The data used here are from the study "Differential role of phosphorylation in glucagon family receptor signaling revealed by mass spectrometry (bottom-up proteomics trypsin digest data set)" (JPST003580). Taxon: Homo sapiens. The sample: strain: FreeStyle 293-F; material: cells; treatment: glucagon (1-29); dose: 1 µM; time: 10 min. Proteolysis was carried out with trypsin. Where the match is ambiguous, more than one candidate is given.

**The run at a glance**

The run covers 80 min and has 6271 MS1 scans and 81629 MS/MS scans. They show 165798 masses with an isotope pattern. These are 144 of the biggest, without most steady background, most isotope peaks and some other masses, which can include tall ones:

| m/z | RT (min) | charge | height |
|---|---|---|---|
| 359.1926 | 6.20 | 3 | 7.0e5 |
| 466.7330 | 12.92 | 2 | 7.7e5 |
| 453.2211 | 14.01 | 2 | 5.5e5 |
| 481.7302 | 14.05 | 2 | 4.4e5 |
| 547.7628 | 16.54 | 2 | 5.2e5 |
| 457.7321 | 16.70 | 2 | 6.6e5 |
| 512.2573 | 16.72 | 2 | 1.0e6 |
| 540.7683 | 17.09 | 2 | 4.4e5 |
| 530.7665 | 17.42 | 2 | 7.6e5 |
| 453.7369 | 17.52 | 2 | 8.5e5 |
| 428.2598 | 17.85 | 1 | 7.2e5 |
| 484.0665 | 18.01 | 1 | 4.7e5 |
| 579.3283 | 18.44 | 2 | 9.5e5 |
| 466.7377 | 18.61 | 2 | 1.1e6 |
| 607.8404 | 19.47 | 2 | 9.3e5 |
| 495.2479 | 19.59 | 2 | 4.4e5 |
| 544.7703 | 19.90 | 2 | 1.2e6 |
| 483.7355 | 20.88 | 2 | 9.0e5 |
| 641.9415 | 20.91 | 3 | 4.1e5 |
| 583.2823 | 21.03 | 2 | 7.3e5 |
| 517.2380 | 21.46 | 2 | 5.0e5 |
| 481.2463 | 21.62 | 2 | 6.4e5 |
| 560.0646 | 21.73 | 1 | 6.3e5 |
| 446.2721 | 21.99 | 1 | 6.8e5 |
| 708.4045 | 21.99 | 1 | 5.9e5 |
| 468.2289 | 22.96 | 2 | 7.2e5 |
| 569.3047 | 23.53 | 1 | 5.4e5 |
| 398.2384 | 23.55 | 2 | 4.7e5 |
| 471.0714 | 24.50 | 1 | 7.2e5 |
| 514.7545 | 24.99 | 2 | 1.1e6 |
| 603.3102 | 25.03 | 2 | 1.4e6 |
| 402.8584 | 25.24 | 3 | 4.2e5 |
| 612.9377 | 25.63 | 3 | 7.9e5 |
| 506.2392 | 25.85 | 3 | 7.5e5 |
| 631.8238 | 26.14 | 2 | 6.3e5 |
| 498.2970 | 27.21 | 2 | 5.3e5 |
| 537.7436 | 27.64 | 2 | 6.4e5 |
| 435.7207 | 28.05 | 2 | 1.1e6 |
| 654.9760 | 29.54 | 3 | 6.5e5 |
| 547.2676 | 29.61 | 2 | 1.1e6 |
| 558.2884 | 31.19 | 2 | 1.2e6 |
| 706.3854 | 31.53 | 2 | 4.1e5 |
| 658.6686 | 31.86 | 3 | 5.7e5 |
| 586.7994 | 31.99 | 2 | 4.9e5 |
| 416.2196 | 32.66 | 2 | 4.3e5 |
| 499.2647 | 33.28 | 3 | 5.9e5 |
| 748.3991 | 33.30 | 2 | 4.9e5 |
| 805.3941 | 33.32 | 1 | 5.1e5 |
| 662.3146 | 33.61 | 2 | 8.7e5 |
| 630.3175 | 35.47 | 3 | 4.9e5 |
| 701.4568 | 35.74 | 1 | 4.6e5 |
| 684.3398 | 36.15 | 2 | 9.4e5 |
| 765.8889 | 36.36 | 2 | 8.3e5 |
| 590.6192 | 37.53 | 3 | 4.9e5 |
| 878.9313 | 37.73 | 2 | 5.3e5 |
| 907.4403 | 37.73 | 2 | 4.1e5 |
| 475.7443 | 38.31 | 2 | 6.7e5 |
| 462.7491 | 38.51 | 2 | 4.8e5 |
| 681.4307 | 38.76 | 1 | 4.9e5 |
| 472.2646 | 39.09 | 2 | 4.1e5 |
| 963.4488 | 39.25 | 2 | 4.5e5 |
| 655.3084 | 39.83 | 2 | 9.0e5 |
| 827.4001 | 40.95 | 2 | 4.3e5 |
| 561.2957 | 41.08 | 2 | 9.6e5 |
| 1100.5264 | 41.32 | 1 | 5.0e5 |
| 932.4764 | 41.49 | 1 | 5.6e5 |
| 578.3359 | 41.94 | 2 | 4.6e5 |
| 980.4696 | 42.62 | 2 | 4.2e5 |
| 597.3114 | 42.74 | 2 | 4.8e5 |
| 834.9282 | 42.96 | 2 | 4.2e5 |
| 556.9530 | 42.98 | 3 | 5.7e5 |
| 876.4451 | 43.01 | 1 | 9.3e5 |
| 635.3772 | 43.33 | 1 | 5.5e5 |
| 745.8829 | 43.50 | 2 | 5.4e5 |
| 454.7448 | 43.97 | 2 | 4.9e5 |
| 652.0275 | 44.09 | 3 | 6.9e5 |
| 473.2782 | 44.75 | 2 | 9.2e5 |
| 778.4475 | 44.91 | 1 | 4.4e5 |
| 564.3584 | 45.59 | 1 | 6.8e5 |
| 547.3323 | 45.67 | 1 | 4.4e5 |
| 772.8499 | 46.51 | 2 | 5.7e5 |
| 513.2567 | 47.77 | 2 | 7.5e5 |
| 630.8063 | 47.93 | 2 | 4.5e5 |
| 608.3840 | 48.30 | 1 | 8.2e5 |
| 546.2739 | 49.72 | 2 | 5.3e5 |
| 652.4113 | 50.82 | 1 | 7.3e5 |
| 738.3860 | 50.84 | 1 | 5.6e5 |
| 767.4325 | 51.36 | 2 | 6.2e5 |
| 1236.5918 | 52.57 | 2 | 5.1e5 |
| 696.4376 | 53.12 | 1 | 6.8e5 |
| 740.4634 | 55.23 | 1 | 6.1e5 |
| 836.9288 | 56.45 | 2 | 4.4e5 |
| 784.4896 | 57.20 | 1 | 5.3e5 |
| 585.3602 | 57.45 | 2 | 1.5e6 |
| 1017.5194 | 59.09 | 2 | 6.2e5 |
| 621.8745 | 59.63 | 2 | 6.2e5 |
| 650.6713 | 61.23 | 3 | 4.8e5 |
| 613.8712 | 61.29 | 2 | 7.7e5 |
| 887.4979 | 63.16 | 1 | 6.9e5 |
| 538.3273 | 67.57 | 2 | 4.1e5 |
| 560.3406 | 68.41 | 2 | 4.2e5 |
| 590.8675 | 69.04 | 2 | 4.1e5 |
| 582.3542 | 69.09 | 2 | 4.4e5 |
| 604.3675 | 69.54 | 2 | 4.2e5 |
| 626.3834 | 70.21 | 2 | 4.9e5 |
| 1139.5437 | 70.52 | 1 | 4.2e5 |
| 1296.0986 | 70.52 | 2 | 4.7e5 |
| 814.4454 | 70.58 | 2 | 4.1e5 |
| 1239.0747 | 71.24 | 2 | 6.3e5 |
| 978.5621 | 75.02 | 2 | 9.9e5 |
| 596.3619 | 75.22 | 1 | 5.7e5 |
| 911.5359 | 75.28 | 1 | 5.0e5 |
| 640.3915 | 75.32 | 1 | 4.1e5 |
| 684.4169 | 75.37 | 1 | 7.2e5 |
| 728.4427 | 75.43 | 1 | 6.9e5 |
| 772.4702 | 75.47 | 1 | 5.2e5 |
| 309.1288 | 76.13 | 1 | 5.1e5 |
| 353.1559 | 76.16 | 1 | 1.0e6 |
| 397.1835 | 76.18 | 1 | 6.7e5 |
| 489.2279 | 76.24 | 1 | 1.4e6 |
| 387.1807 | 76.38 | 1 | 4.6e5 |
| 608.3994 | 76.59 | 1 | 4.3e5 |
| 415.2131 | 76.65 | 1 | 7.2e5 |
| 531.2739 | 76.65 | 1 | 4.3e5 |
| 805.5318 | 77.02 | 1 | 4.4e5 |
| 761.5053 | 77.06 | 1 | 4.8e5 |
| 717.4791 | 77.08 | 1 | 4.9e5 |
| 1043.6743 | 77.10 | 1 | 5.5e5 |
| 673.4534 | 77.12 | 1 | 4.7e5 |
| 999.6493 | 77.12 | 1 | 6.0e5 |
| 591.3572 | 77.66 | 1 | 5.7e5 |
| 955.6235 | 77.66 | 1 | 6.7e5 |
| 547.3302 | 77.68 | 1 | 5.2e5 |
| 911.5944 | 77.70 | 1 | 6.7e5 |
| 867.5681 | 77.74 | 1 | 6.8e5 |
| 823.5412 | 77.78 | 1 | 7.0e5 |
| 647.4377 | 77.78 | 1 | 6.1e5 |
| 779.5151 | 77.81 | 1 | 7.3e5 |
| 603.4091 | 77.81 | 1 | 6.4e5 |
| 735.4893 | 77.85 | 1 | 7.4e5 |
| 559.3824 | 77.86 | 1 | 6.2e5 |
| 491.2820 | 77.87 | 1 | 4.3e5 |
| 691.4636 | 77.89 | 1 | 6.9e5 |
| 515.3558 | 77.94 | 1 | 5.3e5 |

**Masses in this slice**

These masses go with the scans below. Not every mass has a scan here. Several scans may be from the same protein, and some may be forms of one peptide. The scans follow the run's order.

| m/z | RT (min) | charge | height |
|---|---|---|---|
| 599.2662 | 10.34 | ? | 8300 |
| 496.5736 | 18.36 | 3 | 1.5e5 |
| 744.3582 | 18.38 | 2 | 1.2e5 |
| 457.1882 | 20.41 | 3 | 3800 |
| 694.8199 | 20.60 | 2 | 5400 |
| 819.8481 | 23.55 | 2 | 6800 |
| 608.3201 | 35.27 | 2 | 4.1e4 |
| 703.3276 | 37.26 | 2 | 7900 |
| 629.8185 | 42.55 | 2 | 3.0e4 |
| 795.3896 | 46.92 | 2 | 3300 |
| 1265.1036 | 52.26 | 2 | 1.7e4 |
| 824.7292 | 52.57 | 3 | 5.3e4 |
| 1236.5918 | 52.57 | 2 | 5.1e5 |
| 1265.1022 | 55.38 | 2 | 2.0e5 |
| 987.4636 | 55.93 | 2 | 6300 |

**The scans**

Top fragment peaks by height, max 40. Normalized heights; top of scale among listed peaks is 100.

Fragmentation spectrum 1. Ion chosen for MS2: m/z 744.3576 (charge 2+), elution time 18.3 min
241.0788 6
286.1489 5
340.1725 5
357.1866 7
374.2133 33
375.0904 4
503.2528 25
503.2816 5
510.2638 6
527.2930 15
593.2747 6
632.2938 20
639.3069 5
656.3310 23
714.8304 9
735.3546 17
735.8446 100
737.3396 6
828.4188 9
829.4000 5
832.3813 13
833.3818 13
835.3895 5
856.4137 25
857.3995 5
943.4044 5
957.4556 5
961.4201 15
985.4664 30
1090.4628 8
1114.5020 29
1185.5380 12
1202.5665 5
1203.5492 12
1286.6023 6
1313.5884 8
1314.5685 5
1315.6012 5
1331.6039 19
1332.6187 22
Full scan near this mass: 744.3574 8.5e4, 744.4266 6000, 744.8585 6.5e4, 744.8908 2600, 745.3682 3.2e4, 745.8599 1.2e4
Rank 1: RQLEEAEEEAQR 99%
Protein: Myosin-9 (MYH9, P35579)
Interpreted peaks:
735.84	precursor-NH3++
374.21	y3
985.47	b8
1114.50	b9
503.25	y4
856.41	b7
656.33	b5
1332.62	y11 13C
632.29	y5
1331.60	y11
735.35	precursor-H2O++
961.42	y8
527.29	b4
833.38	y7 13C
832.38	y7
1185.54	b10
1203.55	y10
828.42	a7
1313.59	b11
1090.46	y9
357.19	y3-NH3
593.27	b10++
510.26	b4-NH3
957.46	a8
943.40	y8-H2O
1314.57	y11-NH3
286.15	y2-NH3
639.31	b5-NH3

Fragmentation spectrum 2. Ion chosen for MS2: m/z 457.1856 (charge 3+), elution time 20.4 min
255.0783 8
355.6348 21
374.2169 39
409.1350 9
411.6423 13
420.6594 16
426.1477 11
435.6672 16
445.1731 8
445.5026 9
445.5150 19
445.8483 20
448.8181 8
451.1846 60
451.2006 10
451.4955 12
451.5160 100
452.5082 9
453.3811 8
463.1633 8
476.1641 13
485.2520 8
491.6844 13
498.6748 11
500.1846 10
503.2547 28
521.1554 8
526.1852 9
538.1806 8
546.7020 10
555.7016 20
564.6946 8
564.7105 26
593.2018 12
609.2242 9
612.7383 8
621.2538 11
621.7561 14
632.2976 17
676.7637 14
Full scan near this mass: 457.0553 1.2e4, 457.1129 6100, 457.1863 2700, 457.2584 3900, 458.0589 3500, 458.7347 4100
Relative to scan 1, this peptide measures about 118.17 Da lighter. Recurring here: scan 1's y3, y4 and y5. Moved by the same mass: that scan's b4 to 409.14 (b3 here).
Rank 1: QLEEAEEEAQR with a calcium ion in place of two protons (+37.947 Da); the site is not settled 90%
Protein: Myosin-9 (MYH9, P35579)
Interpreted peaks:
451.52	precursor-NH3+++
451.18	precursor-H2O+++
374.22	y3
503.25	y4
564.71	y9++
555.70	y9-H2O++
632.30	y5
621.76	y10++ 13C
621.25	y10++
409.14	b3
609.22	b5
538.18	b4
485.25	y4-H2O
612.74	y10-NH3++
521.16	b4-NH3

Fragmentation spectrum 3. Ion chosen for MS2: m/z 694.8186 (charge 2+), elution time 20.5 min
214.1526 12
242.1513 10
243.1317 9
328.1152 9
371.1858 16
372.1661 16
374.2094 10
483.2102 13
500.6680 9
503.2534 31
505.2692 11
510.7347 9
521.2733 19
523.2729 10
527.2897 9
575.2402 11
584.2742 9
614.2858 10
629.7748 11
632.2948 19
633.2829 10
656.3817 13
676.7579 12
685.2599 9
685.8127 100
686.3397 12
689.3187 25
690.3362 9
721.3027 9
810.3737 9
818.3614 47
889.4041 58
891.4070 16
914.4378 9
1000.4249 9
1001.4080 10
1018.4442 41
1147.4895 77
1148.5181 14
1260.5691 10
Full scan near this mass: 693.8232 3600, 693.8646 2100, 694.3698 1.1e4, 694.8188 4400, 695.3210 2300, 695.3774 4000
Compared with scan 2, this peptide measures about 19.09 Da heavier. The peaks in common include that scan's y3, y4 and y5.
Rank 1: QLEEAE(+57.02)EEAQR 60% / QLEEAEE(+57.02)EAQR 15% / none of these 25%
Protein: Myosin-9 (MYH9, P35579), if the peptide is right
Interpreted peaks for the leading candidate:
685.81	precursor-H2O++
1147.49	y9
889.40	y7
818.36	y6
1018.44	y8
503.25	y4
632.29	y5
371.19	b3
483.21	b4-NH3
214.15	a2
1001.41	y8-NH3
374.21	y3
242.15	b2
614.29	y5-H2O
1260.57	y10
1000.42	y8-H2O
243.13	int LE

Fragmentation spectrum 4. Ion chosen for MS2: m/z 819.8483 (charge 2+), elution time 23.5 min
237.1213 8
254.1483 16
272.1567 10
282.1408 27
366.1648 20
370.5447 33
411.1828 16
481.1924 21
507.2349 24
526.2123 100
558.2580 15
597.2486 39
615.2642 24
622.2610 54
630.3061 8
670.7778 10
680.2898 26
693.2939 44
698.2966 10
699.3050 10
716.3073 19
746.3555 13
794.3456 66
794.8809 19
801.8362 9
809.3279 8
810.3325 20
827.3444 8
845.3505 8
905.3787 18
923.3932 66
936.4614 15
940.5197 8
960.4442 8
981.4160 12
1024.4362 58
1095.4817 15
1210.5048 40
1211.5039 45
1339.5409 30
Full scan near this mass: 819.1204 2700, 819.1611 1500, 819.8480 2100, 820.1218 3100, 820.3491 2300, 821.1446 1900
Rank 1: (+57.02)-ELEDATETADAM(+15.99)NR 40% / E(+57.02)LEDATETADAM(+15.99)NR 25% / none of these 35%
Protein: Myosin-9 (MYH9, P35579), if the peptide is right
Interpreted peaks for the leading candidate:
526.21	b4-H2O
794.35	y7
923.39	y8
1024.44	y9
622.26	y5
1211.50	y11 13C
693.29	y6
1210.50	y11
597.25	b5-H2O
1339.54	y12
282.14	b2-H2O
507.23	y4
615.26	b5
716.31	b6
905.38	y8-H2O
411.18	b3-H2O
1095.48	y10
698.30	b6-H2O
272.16	a2
827.34	b7-H2O
960.44	y9-CH4SO
845.35	b7

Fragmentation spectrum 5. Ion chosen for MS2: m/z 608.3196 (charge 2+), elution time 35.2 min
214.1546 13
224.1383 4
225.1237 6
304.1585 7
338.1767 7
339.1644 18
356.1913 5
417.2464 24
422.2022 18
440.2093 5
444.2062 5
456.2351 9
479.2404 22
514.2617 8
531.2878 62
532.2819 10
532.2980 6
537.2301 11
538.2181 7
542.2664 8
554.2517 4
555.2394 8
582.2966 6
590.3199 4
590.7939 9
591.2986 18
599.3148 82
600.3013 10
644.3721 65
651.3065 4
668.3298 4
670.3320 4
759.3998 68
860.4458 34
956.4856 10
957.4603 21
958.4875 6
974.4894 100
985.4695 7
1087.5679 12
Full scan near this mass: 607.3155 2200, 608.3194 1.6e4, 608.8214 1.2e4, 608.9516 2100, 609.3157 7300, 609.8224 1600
Rank 1: QINTDLNLER 99%
Protein: Myosin-9 (MYH9, P35579)
Interpreted peaks:
974.49	y8
599.31	precursor-H2O++
759.40	y6
644.37	y5
531.29	y4
860.45	y7
417.25	y3
479.24	y8-NH3++
957.46	y8-NH3
339.16	b3-NH3
214.15	a2
1087.57	y9
956.49	y8-H2O
555.24	b5-NH3
514.26	y4-NH3
304.16	y2
225.12	b2-NH3
444.21	int INTD
356.19	b3
440.21	b4-NH3
668.33	b6-NH3
224.14	b2-H2O
554.25	b5-H2O

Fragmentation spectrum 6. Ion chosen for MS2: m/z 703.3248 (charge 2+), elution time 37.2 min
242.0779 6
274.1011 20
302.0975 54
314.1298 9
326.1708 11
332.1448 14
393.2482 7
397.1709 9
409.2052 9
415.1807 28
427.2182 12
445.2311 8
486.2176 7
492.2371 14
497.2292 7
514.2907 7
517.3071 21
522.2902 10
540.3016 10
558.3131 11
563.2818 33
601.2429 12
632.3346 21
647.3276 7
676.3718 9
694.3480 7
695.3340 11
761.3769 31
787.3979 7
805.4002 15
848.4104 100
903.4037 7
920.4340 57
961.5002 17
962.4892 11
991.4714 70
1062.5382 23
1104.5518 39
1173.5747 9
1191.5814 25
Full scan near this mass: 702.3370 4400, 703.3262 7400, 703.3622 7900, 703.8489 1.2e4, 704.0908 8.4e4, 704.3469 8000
Rank 1: (+57.02)-DELADEIANSSGK 65% / none of these 35%
Protein: Myosin-9 (MYH9, P35579), if the peptide is right
Interpreted peaks:
991.47	y10
920.43	y9
302.10	b2
1104.55	y11
563.28	y6
415.18	b3
274.10	a2
805.40	y8
492.24	y5
601.24	b5
676.37	y7
397.17	b3-H2O
787.40	y8-H2O
903.40	y9-NH3
486.22	b4

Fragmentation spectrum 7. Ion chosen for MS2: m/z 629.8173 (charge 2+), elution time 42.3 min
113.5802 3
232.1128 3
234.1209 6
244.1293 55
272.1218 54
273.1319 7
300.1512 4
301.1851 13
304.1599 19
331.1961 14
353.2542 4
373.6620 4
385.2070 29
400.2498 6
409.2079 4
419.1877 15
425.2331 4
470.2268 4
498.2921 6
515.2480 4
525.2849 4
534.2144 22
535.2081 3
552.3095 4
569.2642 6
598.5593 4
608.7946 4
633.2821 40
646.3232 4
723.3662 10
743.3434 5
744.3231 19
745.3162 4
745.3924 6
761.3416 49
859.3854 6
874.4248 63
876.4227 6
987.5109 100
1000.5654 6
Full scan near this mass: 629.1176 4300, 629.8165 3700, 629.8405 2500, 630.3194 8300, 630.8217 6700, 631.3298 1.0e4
Rank 1: (+57.02)-DVLLQVDDER 65% / D(+57.02)VLLQVDDER 5% / none of these 30%
Protein: Myosin-9 (MYH9, P35579), if the peptide is right
Interpreted peaks for the leading candidate:
987.51	y8
874.42	y7
244.13	a2
272.12	b2
761.34	y6
633.28	y5
385.21	b3
534.21	y4
304.16	y2
419.19	y3
498.29	b4

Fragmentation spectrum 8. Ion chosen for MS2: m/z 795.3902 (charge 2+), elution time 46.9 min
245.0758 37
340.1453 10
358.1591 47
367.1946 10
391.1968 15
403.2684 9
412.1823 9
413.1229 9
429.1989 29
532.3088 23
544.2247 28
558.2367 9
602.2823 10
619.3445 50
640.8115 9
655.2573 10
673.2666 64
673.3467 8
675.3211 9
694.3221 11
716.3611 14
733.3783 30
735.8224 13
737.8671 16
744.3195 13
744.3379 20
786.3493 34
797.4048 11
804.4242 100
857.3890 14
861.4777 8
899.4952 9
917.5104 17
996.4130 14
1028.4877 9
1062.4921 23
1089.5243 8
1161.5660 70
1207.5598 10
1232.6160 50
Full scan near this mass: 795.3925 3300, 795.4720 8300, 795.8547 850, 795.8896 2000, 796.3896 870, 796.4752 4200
Rank 1: DELADEIANSSGKGAL 99%
Protein: Myosin-9 (MYH9, P35579)
Interpreted peaks:
804.42	y9
1161.57	y12
673.27	b6
1232.62	y13
619.34	y7
358.16	b3
245.08	b2
786.35	b7
733.38	y8
429.20	b4
544.22	b5
532.31	y6
917.51	y10
737.87	y15++
716.36	y8-NH3
857.39	b8
694.32	b14++
340.15	b3-H2O
367.19	y8++
655.26	b6-H2O
899.50	y10-H2O
673.35	y14++

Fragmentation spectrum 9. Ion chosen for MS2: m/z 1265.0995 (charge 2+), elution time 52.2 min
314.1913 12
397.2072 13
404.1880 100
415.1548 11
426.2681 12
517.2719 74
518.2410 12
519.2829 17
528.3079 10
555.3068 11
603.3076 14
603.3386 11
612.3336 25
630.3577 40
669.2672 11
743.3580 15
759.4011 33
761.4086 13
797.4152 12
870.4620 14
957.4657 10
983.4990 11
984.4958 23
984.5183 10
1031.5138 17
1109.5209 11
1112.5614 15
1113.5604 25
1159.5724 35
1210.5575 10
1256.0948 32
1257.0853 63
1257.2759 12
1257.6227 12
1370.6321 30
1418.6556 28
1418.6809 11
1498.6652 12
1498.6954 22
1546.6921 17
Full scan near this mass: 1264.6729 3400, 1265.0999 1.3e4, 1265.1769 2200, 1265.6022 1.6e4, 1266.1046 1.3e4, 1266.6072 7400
Rank 1: IAQLE(+57.02)EELEEEQGNTELINDR 25% / IAQLEEE(+57.02)LEEEQGNTELINDR 15% / (+57.02)-IAQLEEELEEEQGNTELINDR 15% / IAQLEE(+57.02)ELEEEQGNTELINDR 15% / none of these 30%
Protein: Myosin-9 (MYH9, P35579), if the peptide is right
Interpreted peaks for the leading candidate:
404.19	y3
517.27	y4
630.36	y5
1159.57	y10
759.40	y6
1256.09	precursor-H2O++
1370.63	b11
612.33	b5
1498.70	b12
1031.51	y9
1546.69	y13
1112.56	b9
426.27	b4
983.50	b8
957.47	y8-NH3

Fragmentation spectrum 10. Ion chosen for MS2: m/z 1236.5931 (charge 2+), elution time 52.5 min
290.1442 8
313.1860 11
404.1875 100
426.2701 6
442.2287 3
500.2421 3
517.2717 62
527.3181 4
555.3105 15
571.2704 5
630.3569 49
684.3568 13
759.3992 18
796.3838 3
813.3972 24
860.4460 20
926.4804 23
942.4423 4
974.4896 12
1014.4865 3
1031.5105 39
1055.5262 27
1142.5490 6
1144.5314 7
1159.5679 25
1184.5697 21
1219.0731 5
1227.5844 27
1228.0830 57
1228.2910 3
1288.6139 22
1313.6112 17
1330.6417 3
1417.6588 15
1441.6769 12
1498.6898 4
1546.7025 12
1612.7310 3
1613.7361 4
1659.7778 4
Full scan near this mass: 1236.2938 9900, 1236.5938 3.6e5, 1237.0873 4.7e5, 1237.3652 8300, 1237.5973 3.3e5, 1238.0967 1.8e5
Rank 1: IAQLEEELEEEQGNTELINDR 99%
Protein: Myosin-9 (MYH9, P35579)
Interpreted peaks:
404.19	y3
517.27	y4
1228.08	precursor-NH3++
630.36	y5
1031.51	y9
1055.53	b9
1227.58	precursor-H2O++
1159.57	y10
813.40	b7
926.48	b8
1288.61	y11
1184.57	b10
860.45	y7
759.40	y6
1313.61	b11
1417.66	y12
555.31	b5
684.36	b6
974.49	y8
1546.70	y13
1441.68	b12
313.19	b3
290.14	y2
1144.53	y19++
1142.55	y10-NH3
426.27	b4
1659.78	y14
527.32	a5
1613.74	b14 13C
1498.69	b13
1014.49	y9-NH3
442.23	int AQLE
1612.73	b14
500.24	y4-NH3

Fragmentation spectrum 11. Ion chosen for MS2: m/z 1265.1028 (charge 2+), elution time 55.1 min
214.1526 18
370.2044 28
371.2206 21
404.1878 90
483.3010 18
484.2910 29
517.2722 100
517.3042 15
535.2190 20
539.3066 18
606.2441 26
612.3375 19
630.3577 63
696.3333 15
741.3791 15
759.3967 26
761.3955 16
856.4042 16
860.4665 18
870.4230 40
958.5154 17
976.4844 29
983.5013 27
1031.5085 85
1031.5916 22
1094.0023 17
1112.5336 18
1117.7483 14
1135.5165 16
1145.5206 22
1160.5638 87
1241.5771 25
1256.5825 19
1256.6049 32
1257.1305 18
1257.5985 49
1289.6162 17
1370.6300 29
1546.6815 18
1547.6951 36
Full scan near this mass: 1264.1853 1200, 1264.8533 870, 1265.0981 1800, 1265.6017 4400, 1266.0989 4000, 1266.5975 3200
Compared with scan 10, the neutral mass is about 57.02 Da heavier. The peaks in common include scan 10's y3, y4, y5, y6, y9 and y13. Shifted by that mass: scan 10's b3 to 370.20, b4 to 483.30, b5 to 612.34, b6 to 741.38, b7 to 870.42.
Rank 1: (+57.02)-IAQLEEELEEEQGNTELINDR 75% / none of these 25%
Protein: Myosin-9 (MYH9, P35579), if the peptide is right
Interpreted peaks:
517.27	y4
404.19	y3
1031.51	y9
630.36	y5
870.42	b7
1370.63	b11
370.20	b3
983.50	b8
759.40	y6
1241.58	b10
612.34	b5
1256.58	precursor-NH3++
1112.53	b9
214.15	a2
483.30	b4
1546.68	y13
1135.52	y19-H2O++
741.38	b6

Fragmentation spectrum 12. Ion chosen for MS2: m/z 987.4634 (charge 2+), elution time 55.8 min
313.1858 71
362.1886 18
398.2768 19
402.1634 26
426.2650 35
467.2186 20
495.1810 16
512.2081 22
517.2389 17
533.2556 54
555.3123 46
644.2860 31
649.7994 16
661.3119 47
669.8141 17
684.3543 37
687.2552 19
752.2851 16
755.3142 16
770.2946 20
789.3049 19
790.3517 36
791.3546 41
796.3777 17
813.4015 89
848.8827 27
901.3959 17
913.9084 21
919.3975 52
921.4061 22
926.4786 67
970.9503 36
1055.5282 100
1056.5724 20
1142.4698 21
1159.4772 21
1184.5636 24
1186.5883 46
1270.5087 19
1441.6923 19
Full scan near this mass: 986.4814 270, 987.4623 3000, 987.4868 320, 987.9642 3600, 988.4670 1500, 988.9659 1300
Against scan 10, the neutral mass is about 498.26 Da lighter. The peaks in common include scan 10's b3, b4, b5, b6, b7, b8, b9 and b10. Shifted by that mass: that scan's y7 to 362.19 (y3 here), y9 to 533.26 (y5 here), y10 to 661.31 (y6 here), y11 to 790.35 (y7 here), y12 to 919.40 (y8 here).
Rank 1: IAQLEEELEEEQGNTEL 99%
Protein: Myosin-9 (MYH9, P35579)
Interpreted peaks:
1055.53	b9
813.40	b7
313.19	b3
926.48	b8
533.26	y5
919.40	y8
661.31	y6
555.31	b5
684.35	b6
790.35	y7
426.27	b4
644.29	y6-NH3
402.16	int GNTE
1184.56	b10
398.28	a4
362.19	y3
901.40	y8-H2O
796.38	b7-NH3

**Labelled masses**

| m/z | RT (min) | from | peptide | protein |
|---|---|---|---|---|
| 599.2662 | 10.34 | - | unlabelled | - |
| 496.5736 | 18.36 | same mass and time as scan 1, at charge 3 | RQLEEAEEEAQR | MYH9 |
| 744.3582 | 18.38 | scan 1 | RQLEEAEEEAQR | MYH9 |
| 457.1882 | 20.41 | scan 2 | QLEEAEEEAQR, carrying a calcium ion in place of two protons (+37.947 Da) at an undetermined site | MYH9 |
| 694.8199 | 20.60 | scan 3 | QLEEAE(+57.02)EEAQR (uncertain) | MYH9, if the peptide is right |
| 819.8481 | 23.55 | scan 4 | (+57.02)-ELEDATETADAM(+15.99)NR (only a guess) | MYH9, if the peptide is right |
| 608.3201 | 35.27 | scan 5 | QINTDLNLER | MYH9 |
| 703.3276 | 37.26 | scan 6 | (+57.02)-DELADEIANSSGK (uncertain) | MYH9, if the peptide is right |
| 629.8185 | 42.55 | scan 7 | (+57.02)-DVLLQVDDER (uncertain) | MYH9, if the peptide is right |
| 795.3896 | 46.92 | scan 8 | DELADEIANSSGKGAL | MYH9 |
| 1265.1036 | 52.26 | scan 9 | IAQLE(+57.02)EELEEEQGNTELINDR (only a guess) | MYH9, if the peptide is right |
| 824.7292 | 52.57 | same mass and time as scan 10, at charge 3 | IAQLEEELEEEQGNTELINDR | MYH9 |
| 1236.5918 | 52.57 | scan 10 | IAQLEEELEEEQGNTELINDR | MYH9 |
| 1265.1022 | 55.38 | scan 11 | (+57.02)-IAQLEEELEEEQGNTELINDR (uncertain) | MYH9, if the peptide is right |
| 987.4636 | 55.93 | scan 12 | IAQLEEELEEEQGNTEL | MYH9 |

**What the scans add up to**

- Scans 1, 2, 5, 8, 10 and 12: 6 peptides of Myosin-9 (MYH9, P35579). These scans cover residues 1704-1719, 1731-1751, 1761-1770 and 1877-1888 of its 1960 residues. Scans 3, 4, 6, 7, 9 and 11 may belong here too.